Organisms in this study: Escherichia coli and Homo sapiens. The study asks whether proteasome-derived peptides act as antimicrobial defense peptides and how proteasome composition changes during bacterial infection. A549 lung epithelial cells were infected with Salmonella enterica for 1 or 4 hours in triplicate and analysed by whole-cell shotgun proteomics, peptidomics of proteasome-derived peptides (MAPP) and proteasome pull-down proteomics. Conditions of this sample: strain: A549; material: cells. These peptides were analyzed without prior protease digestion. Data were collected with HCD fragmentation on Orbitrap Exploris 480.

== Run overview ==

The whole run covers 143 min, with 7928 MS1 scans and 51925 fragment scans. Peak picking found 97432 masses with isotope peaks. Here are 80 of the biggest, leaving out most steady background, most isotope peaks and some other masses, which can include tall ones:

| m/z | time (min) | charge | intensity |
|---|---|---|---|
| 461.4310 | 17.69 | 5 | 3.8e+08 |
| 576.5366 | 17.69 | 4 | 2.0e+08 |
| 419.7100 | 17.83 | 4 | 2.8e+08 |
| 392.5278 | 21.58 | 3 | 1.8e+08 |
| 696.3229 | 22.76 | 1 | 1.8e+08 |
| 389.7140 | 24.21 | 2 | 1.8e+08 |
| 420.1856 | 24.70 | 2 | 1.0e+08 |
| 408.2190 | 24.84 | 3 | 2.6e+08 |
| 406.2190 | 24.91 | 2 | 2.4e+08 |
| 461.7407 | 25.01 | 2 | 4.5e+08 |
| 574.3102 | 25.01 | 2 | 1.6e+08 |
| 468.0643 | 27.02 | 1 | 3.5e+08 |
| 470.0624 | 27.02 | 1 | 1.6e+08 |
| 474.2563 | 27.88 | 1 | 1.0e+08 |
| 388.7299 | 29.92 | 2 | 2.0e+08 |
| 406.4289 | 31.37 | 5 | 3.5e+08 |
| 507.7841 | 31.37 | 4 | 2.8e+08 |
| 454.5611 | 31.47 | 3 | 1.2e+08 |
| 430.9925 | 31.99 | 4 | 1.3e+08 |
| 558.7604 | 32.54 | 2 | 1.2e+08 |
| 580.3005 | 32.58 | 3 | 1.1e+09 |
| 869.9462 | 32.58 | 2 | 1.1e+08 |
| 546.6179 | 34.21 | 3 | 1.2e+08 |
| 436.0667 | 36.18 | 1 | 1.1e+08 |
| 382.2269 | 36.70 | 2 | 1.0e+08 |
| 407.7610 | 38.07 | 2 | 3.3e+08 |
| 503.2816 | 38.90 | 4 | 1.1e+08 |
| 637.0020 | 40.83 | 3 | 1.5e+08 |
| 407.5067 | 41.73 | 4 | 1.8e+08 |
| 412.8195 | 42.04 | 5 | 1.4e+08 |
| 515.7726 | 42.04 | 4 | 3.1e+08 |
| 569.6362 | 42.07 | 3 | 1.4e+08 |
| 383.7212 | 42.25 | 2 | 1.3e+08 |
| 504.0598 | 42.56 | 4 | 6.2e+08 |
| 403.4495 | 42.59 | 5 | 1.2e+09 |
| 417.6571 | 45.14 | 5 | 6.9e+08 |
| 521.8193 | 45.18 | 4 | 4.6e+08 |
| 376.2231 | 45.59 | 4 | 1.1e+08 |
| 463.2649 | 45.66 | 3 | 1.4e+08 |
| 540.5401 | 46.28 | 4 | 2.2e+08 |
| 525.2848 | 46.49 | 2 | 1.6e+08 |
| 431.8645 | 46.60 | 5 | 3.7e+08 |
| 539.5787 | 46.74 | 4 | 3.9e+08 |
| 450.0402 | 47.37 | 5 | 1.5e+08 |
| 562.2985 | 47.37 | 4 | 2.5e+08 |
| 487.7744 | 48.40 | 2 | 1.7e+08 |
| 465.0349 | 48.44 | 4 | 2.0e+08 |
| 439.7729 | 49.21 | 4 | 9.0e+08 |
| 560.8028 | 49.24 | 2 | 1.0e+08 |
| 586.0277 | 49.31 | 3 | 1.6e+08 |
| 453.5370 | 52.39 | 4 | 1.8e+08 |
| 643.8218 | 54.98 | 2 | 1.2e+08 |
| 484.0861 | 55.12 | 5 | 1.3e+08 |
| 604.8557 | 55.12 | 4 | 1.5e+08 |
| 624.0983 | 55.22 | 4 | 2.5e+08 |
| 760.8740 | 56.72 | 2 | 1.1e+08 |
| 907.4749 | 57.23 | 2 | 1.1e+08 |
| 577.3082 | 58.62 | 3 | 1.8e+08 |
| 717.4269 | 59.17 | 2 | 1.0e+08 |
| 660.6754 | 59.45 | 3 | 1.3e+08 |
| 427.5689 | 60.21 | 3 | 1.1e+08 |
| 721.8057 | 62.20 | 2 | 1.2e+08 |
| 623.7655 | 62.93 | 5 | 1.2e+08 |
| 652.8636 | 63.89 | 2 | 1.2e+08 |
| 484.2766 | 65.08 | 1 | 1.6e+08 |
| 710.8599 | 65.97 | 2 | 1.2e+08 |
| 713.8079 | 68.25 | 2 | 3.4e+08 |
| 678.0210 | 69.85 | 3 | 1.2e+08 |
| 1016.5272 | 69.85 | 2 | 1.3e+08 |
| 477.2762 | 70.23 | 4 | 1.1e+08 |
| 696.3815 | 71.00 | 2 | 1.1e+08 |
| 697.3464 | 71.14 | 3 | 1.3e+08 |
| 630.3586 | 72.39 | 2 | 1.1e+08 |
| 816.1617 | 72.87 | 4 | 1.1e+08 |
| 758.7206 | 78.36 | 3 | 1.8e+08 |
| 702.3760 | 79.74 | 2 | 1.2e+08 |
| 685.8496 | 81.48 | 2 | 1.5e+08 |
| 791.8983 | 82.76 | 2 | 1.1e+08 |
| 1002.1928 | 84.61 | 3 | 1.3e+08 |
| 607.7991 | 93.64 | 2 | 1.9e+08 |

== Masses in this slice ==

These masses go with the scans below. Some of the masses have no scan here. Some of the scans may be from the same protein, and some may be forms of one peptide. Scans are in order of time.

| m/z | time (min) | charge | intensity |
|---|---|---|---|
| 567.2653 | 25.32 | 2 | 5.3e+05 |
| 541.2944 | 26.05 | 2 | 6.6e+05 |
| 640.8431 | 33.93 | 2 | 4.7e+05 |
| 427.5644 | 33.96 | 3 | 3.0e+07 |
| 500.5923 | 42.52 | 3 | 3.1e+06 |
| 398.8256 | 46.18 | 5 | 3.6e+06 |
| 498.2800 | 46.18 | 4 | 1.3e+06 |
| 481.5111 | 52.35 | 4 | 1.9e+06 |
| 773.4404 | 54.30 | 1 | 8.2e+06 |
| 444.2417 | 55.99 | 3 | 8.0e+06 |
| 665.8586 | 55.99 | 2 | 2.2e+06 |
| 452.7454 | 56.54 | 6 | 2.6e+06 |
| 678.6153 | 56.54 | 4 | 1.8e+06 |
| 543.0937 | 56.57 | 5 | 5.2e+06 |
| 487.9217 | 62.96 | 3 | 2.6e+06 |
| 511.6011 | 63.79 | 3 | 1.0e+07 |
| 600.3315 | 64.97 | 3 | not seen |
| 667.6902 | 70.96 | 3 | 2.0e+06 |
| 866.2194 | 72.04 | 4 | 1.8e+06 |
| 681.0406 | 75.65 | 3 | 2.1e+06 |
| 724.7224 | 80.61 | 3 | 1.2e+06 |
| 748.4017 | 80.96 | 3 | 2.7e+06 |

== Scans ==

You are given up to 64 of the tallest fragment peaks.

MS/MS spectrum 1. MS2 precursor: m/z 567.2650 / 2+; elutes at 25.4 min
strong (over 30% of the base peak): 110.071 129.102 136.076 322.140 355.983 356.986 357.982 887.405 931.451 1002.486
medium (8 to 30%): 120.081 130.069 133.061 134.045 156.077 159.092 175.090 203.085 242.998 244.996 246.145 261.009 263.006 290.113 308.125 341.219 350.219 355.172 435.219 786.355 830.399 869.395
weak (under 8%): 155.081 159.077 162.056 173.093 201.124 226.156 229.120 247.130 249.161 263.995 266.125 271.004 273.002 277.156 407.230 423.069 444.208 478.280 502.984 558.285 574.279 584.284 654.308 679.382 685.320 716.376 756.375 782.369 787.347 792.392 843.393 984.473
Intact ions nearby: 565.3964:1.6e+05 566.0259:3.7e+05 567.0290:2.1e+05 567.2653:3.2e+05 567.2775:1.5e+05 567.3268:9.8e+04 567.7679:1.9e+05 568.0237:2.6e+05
Peptide candidates:
- MATNRPDTLD: confident, 99%
What each peak is:
- 134.045: y1 +D
- 247.130: y2 +L
- 830.399: y7
- 931.451: y8 +T
- 1002.486: y9 +A
- 203.085: b2 +MA
- 574.279: b5 +TNR
- 786.355: b7 +PD
- 887.405: b8 +T
- 444.208: b8(2+)
- 229.120: y2-H2O
- 984.473: y9-H2O
- 654.308: b6-NH3
- 869.395: b8-H2O
- 175.090: a2

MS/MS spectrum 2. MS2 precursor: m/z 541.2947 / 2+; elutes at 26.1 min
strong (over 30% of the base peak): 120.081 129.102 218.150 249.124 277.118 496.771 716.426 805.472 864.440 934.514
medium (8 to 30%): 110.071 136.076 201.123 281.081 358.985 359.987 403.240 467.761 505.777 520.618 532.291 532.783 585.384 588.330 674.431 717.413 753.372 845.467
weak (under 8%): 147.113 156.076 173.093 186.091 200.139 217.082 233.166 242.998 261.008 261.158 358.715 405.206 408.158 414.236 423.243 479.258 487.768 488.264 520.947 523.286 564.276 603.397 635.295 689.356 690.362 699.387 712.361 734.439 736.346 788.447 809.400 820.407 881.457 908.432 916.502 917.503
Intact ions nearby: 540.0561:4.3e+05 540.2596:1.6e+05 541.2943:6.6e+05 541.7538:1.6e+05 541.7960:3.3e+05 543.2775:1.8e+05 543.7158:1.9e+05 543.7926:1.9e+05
Peptide candidates:
- FEMARTKKA: confident, 99%
What each peak is:
- 218.150: y2 +KA
- 603.397: y5 +RTK
- 674.431: y6 +A
- 805.472: y7 +M
- 403.240: y7(2+)
- 934.514: y8 +E
- 467.761: y8(2+)
- 277.118: b2 +FE
- 408.158: b3 +M
- 635.295: b5 +AR
- 736.346: b6 +T
- 864.440: b7 +K
- 496.771: b8(2+) +K
- 200.139: y2-H2O
- 201.123: y2-NH3
- 585.384: y5-H2O
- 788.447: y7-NH3
- 916.502: y8-H2O
- 487.768: b8-H2O(2+)
- 249.124: a2
- 532.291: parent-H2O(2+)
- 532.783: parent-NH3(2+)
- 120.081: immonium F
- 917.503: y8-H2O 13C

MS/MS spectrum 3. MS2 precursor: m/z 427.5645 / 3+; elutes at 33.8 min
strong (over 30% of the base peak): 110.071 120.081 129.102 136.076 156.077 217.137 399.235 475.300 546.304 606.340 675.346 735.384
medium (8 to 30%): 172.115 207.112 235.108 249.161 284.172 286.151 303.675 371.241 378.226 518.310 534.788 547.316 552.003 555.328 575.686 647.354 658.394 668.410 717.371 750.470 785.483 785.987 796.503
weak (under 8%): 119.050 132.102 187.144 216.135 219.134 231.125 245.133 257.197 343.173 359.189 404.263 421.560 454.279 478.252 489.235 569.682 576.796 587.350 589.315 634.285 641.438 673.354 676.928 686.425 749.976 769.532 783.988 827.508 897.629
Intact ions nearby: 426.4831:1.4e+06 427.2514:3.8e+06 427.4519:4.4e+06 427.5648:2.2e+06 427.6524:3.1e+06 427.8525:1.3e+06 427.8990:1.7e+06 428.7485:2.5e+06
Peptide candidates:
- RELFEMARTK: confident, 99%
What each peak is:
- 404.263: y3 +RTK
- 475.300: y4 +A
- 606.340: y5 +M
- 303.675: y5(2+)
- 735.384: y6 +E
- 286.151: b2 +RE
- 399.235: b3 +L
- 546.304: b4 +F
- 675.346: b5 +E
- 129.102: y1-H2O
- 589.315: y5-NH3
- 717.371: y6-H2O
- 359.189: y6-H2O(2+)
- 371.241: a3
- 518.310: a4
- 647.354: a5
- 421.560: parent-H2O(3+)
- 120.081: immonium F

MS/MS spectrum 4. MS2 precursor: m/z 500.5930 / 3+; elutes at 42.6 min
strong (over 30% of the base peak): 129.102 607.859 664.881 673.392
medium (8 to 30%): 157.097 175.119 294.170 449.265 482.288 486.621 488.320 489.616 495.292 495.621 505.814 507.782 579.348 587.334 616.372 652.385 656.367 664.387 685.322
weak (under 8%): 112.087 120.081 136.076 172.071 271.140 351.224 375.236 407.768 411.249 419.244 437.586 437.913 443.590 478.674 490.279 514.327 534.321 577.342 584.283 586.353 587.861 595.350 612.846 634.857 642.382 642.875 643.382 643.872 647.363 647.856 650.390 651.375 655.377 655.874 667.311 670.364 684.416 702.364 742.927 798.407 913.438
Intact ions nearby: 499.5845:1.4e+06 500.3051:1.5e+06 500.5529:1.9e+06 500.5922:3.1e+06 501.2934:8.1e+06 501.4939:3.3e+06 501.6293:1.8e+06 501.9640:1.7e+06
Peptide candidates:
- TNRPDTLDPALMR: fairly confident, 90%
What each peak is:
- 175.119: y1 +R
- 419.244: y3 +LM
- 490.279: y4 +A
- 587.334: y5 +P
- 294.170: y5(2+)
- 702.364: y6 +D
- 584.283: b5
- 685.322: b6 +T
- 798.407: b7 +L
- 913.438: b8 +D
- 667.311: b6-H2O
- 112.087: immonium R-NH3

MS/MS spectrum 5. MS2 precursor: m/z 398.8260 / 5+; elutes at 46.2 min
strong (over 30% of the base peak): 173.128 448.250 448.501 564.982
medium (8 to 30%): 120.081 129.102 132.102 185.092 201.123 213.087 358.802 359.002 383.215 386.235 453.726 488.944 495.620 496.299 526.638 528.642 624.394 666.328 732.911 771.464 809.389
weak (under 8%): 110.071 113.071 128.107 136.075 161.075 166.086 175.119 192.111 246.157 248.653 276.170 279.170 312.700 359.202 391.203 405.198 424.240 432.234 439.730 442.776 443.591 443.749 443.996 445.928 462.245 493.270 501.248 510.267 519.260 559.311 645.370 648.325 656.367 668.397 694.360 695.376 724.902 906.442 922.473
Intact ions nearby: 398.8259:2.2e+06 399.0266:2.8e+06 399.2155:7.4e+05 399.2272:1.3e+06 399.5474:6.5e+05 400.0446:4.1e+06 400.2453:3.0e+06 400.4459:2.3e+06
Peptide candidates:
- SLPDLEGRTHIFKIHAR: confident, 99%
What each peak is:
- 175.119: y1 +R
- 246.157: y2 +A
- 383.215: y3 +H
- 192.111: y3(2+)
- 496.299: y4 +I
- 248.653: y4(2+)
- 624.394: y5 +K
- 312.700: y5(2+)
- 771.464: y6 +F
- 386.235: y6(2+)
- 442.776: y7(2+) +I
- 668.397: y11(2+)
- 445.928: y11(3+)
- 732.911: y12(2+) +E
- 488.944: y12(3+)
- 526.638: y13(3+) +L
- 564.982: y14(3+) +D
- 358.802: y15(5+) +P
- 201.123: b2 +SL
- 173.128: a2
- 185.092: int PD-CO
- 213.087: int PD
- 276.170: int FK
- 110.071: immonium H
- 120.081: immonium F
- 359.002: y15(5+) 13C
- 359.202: y15(5+) 13C2

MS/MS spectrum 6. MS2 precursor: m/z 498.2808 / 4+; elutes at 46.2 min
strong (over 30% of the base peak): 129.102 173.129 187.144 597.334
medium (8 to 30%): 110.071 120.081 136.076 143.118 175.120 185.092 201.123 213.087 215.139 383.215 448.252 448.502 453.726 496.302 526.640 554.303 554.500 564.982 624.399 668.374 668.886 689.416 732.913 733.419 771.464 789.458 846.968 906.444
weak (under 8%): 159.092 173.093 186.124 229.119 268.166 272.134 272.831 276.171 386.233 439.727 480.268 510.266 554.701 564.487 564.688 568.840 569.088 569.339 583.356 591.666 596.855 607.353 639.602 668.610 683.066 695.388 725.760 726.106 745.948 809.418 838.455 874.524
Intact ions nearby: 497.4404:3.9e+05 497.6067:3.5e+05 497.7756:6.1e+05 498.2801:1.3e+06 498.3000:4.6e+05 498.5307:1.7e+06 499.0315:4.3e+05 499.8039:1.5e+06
The same neutral mass as scan 5, in a different charge state and at about the same time. The peaks in common include that scan's y3, y4, y5, y6, y6(2+), y12(2+), y13(3+) and y14(3+).
Peptide candidates:
- SLPDLEGRTHIFKIHAR: confident, 99%
What each peak is:
- 175.120: y1 +R
- 383.215: y3 +HA
- 496.302: y4 +I
- 624.399: y5 +K
- 771.464: y6 +F
- 386.233: y6(2+)
- 732.913: y12(2+)
- 789.458: y13(2+) +L
- 526.640: y13(3+)
- 846.968: y14(2+) +D
- 564.982: y14(3+)
- 597.334: y15(3+) +P
- 448.252: y15(4+)
- 201.123: b2 +SL
- 838.455: y14-NH3(2+)
- 173.129: a2
- 185.092: int PD-CO
- 213.087: int PD
- 229.119: int DL
- 276.171: int FK
- 110.071: immonium H
- 120.081: immonium F
- 448.502: y15(4+) 13C
- 733.419: y12(2+) 13C

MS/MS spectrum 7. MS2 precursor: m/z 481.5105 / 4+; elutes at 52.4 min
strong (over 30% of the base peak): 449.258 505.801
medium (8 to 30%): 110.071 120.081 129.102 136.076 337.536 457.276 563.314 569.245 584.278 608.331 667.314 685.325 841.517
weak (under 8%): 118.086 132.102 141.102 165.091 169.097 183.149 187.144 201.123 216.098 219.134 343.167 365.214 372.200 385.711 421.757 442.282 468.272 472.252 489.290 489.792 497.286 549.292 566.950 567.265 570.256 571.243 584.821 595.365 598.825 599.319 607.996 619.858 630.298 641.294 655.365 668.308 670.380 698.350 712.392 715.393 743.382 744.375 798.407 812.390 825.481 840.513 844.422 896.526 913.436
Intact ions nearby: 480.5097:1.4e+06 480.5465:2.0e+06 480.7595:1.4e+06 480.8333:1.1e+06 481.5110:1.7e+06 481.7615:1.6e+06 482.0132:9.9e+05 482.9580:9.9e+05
Compared with scan 4, this peptide measures about 423.26 Da heavier. Recurring here: that scan's b5, b6, b7 and b8. Shifted by that mass, divided by the ion's charge: that scan's y5(2+) to 505.801 (y9(2+) here).
Peptide candidates:
- TNRPDTLDPALMRPGRL: confident, 99%
What each peak is:
- 132.102: y1 +L
- 442.282: y4 +PGR
- 365.214: y6(2+) +MR
- 421.757: y7(2+) +L
- 457.276: y8(2+) +A
- 505.801: y9(2+) +P
- 337.536: y9(3+)
- 563.314: y10(2+) +D
- 619.858: y11(2+) +L
- 670.380: y12(2+) +T
- 607.996: y16(3+)
- 216.098: b2 +TN
- 372.200: b3 +R
- 584.278: b5 +PD
- 685.325: b6 +T
- 343.167: b6(2+)
- 798.407: b7 +L
- 913.436: b8 +D
- 712.392: y6-NH3
- 825.481: y7-NH3
- 497.286: y9-NH3(2+)
- 667.314: b6-H2O
- 668.308: b6-NH3
- 141.102: int PA-CO
- 169.097: int PA
- 608.331: y16(3+) 13C

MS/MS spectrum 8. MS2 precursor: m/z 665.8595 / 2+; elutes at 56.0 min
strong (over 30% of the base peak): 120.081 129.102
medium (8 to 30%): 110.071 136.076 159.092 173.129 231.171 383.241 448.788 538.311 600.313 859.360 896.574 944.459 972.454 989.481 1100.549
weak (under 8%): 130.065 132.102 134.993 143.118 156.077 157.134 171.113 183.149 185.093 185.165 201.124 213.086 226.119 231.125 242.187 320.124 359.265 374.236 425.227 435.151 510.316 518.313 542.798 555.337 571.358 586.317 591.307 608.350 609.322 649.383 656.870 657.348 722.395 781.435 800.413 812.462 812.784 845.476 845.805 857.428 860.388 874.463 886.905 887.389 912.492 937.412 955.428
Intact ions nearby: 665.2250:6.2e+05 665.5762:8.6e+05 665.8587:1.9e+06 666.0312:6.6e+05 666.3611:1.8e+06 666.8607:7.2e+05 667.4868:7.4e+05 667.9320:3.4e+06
Peptide candidates:
- DGFDPRGNIKVL: confident, 98%
What each peak is:
- 132.102: y1 +L
- 231.171: y2 +V
- 359.265: y3 +K
- 896.574: y8
- 448.788: y8(2+)
- 608.350: y11(2+) +GFD
- 320.124: b3 +DGF
- 435.151: b4 +D
- 972.454: b9
- 1100.549: b10 +K
- 600.313: b11(2+) +V
- 955.428: b9-NH3
- 591.307: b11-H2O(2+)
- 944.459: a9
- 657.348: parent-NH3(2+)
- 425.227: int PRGN
- 538.311: int PRGNI
- 120.081: immonium F

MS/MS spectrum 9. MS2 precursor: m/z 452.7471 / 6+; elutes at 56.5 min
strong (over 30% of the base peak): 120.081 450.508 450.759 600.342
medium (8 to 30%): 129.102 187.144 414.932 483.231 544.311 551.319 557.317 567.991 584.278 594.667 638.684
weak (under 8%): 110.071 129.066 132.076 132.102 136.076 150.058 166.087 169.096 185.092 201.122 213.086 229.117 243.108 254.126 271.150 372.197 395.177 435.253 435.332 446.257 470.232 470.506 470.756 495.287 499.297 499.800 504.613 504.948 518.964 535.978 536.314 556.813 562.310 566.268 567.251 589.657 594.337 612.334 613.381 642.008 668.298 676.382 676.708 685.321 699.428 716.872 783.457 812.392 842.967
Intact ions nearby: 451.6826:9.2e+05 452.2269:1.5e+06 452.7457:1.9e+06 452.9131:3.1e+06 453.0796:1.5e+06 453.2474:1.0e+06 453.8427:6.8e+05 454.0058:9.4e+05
Against scan 7, the neutral mass is about 788.43 Da heavier. Recurring here: that scan's b3, b5 and b6. Moved by the same mass, divided by the ion's charge: scan 7's y9(3+) to 600.342 (y15(3+) here).
Peptide candidates:
- TNRPDTLDPALMRPGRLDRKIEF: fairly confident, 90%
What each peak is:
- 166.087: y1 +F
- 536.314: y4 +KIE
- 544.311: y13(3+)
- 567.991: y14(3+) +A
- 600.342: y15(3+) +P
- 638.684: y16(3+) +D
- 676.382: y17(3+) +L
- 372.197: b3 +TNR
- 584.278: b5 +PD
- 685.321: b6 +T
- 842.967: y14-NH3(2+)
- 566.268: b5-H2O
- 567.251: b5-NH3
- 668.298: b6-NH3
- 169.096: int PA
- 185.092: int PD-CO
- 201.122: int LD-CO
- 213.086: int PD
- 229.117: int LD
- 271.150: int NR
- 470.232: int RPDT
- 483.231: int NRPD
- 120.081: immonium F

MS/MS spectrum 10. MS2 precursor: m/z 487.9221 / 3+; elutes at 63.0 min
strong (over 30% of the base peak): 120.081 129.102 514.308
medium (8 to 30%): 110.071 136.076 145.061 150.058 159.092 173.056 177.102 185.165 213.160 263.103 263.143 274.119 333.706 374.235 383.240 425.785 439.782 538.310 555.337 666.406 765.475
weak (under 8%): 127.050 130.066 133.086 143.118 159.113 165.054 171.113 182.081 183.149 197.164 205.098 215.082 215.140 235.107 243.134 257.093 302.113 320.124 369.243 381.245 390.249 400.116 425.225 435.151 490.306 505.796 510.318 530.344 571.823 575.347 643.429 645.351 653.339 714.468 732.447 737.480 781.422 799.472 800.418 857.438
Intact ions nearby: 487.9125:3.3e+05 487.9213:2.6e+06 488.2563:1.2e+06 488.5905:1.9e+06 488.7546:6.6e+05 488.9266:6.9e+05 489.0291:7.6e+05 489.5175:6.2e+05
Compared with scan 8, the neutral mass is about 131.04 Da heavier. Recurring here: scan 8's b3 and b4. Moved by the same mass, divided by the ion's charge: scan 8's y1 to 263.143 (y2 here), y3 to 490.306 (y4 here), y8(2+) to 514.308 (y9(2+) here).
Peptide candidates:
- DGFDPRGNIKVLM: confident, 99%
What each peak is:
- 150.058: y1 +M
- 263.143: y2 +L
- 490.306: y4 +KV
- 514.308: y9(2+)
- 571.823: y10(2+) +D
- 645.351: y11(2+) +F
- 173.056: b2 +DG
- 320.124: b3 +F
- 435.151: b4 +D
- 505.796: y9-NH3(2+)
- 302.113: b3-H2O
- 145.061: a2
- 425.225: int PRGN
- 538.310: int PRGNI
- 666.406: int PRGNIK
- 120.081: immonium F

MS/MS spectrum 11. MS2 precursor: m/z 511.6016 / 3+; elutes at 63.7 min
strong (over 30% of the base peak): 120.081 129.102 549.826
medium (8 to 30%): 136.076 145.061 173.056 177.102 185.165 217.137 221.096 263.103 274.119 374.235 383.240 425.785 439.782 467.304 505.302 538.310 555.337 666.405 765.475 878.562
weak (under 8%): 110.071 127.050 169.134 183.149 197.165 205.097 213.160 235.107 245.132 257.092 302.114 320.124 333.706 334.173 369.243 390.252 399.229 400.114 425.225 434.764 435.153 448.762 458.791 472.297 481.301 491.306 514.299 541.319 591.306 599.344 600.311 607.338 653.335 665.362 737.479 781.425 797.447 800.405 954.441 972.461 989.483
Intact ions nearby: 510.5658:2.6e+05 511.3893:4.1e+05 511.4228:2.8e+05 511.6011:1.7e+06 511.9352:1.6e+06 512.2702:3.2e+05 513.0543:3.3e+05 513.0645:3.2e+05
Relative to scan 10, this peptide measures about 71.04 Da heavier. The peaks in common include scan 10's b2, b3 and b4. Shifted by that mass, divided by the ion's charge: that scan's y1 to 221.096 (y2 here), y9(2+) to 549.826 (y10(2+) here), y10(2+) to 607.338 (y11(2+) here).
Peptide candidates:
- DGFDPRGNIKVLMA: fairly confident, 90%
What each peak is:
- 221.096: y2 +MA
- 549.826: y10(2+)
- 607.338: y11(2+) +D
- 173.056: b2 +DG
- 320.124: b3 +F
- 435.153: b4 +D
- 972.461: b9
- 600.311: b11(2+) +KV
- 541.319: y10-NH3(2+)
- 302.114: b3-H2O
- 954.441: b9-H2O
- 591.306: b11-H2O(2+)
- 145.061: a2
- 177.102: int GF-CO
- 185.165: int VL-CO
- 205.097: int GF
- 213.160: int VL
- 217.137: int LM-CO
- 235.107: int FD-CO
- 245.132: int LM
- 263.103: int FD
- 425.225: int PRGN
- 472.297: int KVLM
- 538.310: int PRGNI
- 666.405: int PRGNIK
- 120.081: immonium F

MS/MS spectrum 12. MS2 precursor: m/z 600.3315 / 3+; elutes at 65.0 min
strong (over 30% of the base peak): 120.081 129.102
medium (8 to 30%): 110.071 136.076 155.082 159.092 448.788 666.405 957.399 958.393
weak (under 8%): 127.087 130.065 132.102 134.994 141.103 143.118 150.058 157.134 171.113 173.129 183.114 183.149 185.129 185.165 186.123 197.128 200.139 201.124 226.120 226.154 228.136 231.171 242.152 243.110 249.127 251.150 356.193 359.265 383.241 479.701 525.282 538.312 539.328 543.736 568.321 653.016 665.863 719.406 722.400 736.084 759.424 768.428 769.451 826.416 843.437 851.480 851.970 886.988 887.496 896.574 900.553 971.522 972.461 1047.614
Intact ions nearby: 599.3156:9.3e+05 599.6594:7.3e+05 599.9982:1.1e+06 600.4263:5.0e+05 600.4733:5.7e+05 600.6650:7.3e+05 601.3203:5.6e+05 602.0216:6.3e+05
Compared with scan 8, this peptide measures about 468.27 Da heavier. The peaks in common include scan 8's y1, y2, y3, y8 and y8(2+).
Peptide candidates:
- INQLDGFDPRGNIKVL: confident, 99%
What each peak is:
- 132.102: y1 +L
- 231.171: y2 +V
- 359.265: y3 +K
- 896.574: y8
- 448.788: y8(2+)
- 665.863: y12(2+)
- 722.400: y13(2+) +L
- 228.136: b2 +IN
- 356.193: b3 +Q
- 200.139: a2
- 538.312: int PRGNI
- 666.405: int PRGNIK
- 120.081: immonium F

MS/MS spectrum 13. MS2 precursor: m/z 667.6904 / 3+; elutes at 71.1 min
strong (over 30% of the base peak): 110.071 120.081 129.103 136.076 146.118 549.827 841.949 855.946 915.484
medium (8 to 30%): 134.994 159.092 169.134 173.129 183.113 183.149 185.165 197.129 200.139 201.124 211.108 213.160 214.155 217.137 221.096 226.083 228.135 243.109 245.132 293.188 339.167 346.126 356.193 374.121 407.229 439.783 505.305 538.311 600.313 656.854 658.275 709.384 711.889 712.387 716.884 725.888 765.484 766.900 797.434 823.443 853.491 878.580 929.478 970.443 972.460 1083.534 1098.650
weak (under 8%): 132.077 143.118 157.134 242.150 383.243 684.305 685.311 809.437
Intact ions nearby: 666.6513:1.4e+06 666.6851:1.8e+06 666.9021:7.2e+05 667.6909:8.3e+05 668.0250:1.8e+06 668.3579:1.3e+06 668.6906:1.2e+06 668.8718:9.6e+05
Against scan 12, this peptide measures about 202.08 Da heavier. Recurring here: scan 12's b2 and b3. Moved by the same mass, divided by the ion's charge: scan 12's y8 to 1098.650 (y10 here), y8(2+) to 549.827 (y10(2+) here), y12(2+) to 766.900 (y14(2+) here), y13(2+) to 823.443 (y15(2+) here).
Peptide candidates:
- INQLDGFDPRGNIKVLMA: fairly confident, 90%
What each peak is:
- 221.096: y2 +MA
- 1098.650: y10
- 549.827: y10(2+)
- 709.384: y13(2+) +GFD
- 766.900: y14(2+) +D
- 823.443: y15(2+) +L
- 228.135: b2 +IN
- 356.193: b3 +Q
- 211.108: b2-NH3
- 339.167: b3-NH3
- 200.139: a2
- 538.311: int PRGNI
- 120.081: immonium F

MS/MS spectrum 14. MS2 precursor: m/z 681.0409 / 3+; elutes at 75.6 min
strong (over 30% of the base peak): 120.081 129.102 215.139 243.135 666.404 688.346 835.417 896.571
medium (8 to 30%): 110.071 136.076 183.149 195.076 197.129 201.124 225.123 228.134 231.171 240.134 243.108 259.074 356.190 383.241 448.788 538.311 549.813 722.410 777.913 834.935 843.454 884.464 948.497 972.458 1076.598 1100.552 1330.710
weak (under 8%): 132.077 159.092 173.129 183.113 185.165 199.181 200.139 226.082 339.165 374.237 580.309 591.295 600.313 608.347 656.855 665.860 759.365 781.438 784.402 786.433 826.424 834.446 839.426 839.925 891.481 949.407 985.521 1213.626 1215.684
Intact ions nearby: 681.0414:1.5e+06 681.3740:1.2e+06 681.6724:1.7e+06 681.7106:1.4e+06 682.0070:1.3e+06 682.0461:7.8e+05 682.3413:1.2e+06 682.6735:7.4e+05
Against scan 12, this peptide measures about 242.13 Da heavier. Shared peaks include that scan's y2, y8, y8(2+), y12(2+) and y13(2+).
Peptide candidates:
- ELINQLDGFDPRGNIKVL: fairly confident, 90%
What each peak is:
- 231.171: y2 +VL
- 896.571: y8
- 448.788: y8(2+)
- 1215.684: y11 +GFD
- 608.347: y11(2+)
- 1330.710: y12 +D
- 665.860: y12(2+)
- 722.410: y13(2+) +L
- 786.433: y14(2+) +Q
- 843.454: y15(2+) +N
- 243.135: b2 +EL
- 826.424: b7
- 656.855: y12-H2O(2+)
- 777.913: y14-NH3(2+)
- 834.446: y15-H2O(2+)
- 834.935: y15-NH3(2+)
- 891.481: y16-NH3(2+)
- 225.123: b2-H2O
- 580.309: b5-H2O
- 215.139: a2
- 538.311: int PRGNI
- 666.404: int PRGNIK
- 120.081: immonium F
Further peaks fit a co-eluting peptide: QM[+15.9949]VTTDFQKIFPMGDRL [z=3] - y5 591.295, y6 688.346, y7 835.417, y8 948.497, y9 1076.598

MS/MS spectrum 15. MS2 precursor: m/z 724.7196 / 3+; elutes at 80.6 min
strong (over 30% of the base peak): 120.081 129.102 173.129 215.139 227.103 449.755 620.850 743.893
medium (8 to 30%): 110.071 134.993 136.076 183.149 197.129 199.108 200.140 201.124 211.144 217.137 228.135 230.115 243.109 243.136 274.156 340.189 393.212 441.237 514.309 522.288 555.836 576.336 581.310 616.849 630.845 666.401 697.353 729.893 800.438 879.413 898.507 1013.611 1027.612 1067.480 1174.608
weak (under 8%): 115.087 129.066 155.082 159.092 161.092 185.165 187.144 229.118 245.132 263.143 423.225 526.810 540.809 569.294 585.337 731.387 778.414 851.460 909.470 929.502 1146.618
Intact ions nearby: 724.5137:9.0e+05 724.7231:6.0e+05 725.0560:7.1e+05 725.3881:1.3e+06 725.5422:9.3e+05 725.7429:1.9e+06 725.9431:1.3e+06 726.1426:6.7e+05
Against scan 14, this peptide measures about 131.04 Da heavier. Recurring here: that scan's b2. Shifted by that mass, divided by the ion's charge: that scan's y8 to 1027.612 (y9 here), y8(2+) to 514.309 (y9(2+) here), y12(2+) to 731.387 (y13(2+) here).
Peptide candidates:
- ELINQLDGFDPRGNIKVLM: tentative, 60%
What each peak is:
- 263.143: y2 +LM
- 1027.612: y9
- 514.309: y9(2+)
- 731.387: y13(2+)
- 243.136: b2 +EL
- 245.132: y2-H2O
- 215.139: a2
- 120.081: immonium F

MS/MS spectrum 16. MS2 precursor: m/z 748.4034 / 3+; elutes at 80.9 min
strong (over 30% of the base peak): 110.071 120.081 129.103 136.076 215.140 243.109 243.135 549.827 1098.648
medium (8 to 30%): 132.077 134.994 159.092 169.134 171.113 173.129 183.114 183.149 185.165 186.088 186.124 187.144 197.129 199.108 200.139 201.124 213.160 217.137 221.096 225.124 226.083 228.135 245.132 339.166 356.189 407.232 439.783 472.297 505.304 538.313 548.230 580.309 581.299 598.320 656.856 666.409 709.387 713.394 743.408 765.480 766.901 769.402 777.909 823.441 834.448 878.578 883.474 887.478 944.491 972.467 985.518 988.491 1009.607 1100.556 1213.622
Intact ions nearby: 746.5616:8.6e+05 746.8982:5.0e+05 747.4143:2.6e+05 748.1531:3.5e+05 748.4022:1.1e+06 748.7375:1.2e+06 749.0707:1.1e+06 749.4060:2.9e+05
Against scan 14, this peptide measures about 202.09 Da heavier. The peaks in common include scan 14's b2. Moved by the same mass, divided by the ion's charge: scan 14's y8 to 1098.648 (y10 here), y8(2+) to 549.827 (y10(2+) here), y11(2+) to 709.387 (y13(2+) here), y12(2+) to 766.901 (y14(2+) here), y13(2+) to 823.441 (y15(2+) here).
Peptide candidates:
- ELINQLDGFDPRGNIKVLMA: fairly confident, 90%
What each peak is:
- 221.096: y2 +MA
- 1098.648: y10
- 549.827: y10(2+)
- 709.387: y13(2+) +GFD
- 766.901: y14(2+) +D
- 823.441: y15(2+) +L
- 887.478: y16(2+) +Q
- 944.491: y17(2+) +N
- 243.135: b2 +EL
- 598.320: b5 +INQ
- 225.124: b2-H2O
- 580.309: b5-H2O
- 581.299: b5-NH3
- 215.140: a2
- 472.297: int KVLM
- 538.313: int PRGNI
- 666.409: int PRGNIK
- 120.081: immonium F

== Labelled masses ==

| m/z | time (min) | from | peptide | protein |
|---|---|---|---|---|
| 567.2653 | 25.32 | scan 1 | MATNRPDTLD | PSMC2 (or a close relative) |
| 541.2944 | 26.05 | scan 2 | FEMARTKKA | PSMC2 |
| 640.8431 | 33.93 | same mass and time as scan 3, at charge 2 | RELFEMARTK | PSMC2 |
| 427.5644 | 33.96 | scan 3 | RELFEMARTK | PSMC2 |
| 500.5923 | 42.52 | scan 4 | TNRPDTLDPALMR | PSMC2 |
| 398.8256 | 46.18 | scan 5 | SLPDLEGRTHIFKIHAR | PSMC2 |
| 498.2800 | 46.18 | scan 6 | SLPDLEGRTHIFKIHAR | PSMC2 |
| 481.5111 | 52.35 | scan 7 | TNRPDTLDPALMRPGRL | PSMC2 |
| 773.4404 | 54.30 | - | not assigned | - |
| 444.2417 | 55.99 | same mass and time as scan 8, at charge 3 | DGFDPRGNIKVL | PSMC2 |
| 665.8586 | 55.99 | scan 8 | DGFDPRGNIKVL | PSMC2 |
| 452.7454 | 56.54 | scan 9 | TNRPDTLDPALMRPGRLDRKIEF | PSMC2 |
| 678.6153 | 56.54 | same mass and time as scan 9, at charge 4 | TNRPDTLDPALMRPGRLDRKIEF | PSMC2 |
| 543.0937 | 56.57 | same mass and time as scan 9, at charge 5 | TNRPDTLDPALMRPGRLDRKIEF | PSMC2 |
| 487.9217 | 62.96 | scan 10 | DGFDPRGNIKVLM | PSMC2 |
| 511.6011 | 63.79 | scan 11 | DGFDPRGNIKVLMA | PSMC2 |
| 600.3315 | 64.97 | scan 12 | INQLDGFDPRGNIKVL | PSMC2 |
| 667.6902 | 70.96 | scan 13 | INQLDGFDPRGNIKVLMA | PSMC2 |
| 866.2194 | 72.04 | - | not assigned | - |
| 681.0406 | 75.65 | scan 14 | ELINQLDGFDPRGNIKVL | PSMC2 |
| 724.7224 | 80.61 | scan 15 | ELINQLDGFDPRGNIKVLM (uncertain) | PSMC2, if the peptide is right |
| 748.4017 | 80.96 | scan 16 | ELINQLDGFDPRGNIKVLMA | PSMC2 |

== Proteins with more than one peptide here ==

- Scans 1, 2, 3, 4, 5, 6, 7, 8, 9, 10, 11, 12, 13, 14 and 16: 14 peptides of 26S proteasome regulatory subunit 7 (PSMC2, P35998). These scans cover residues 258-269 and 301-360 of its 433 residues. 1 of the peptides could also come from a close relative. Scan 15 may belong here too.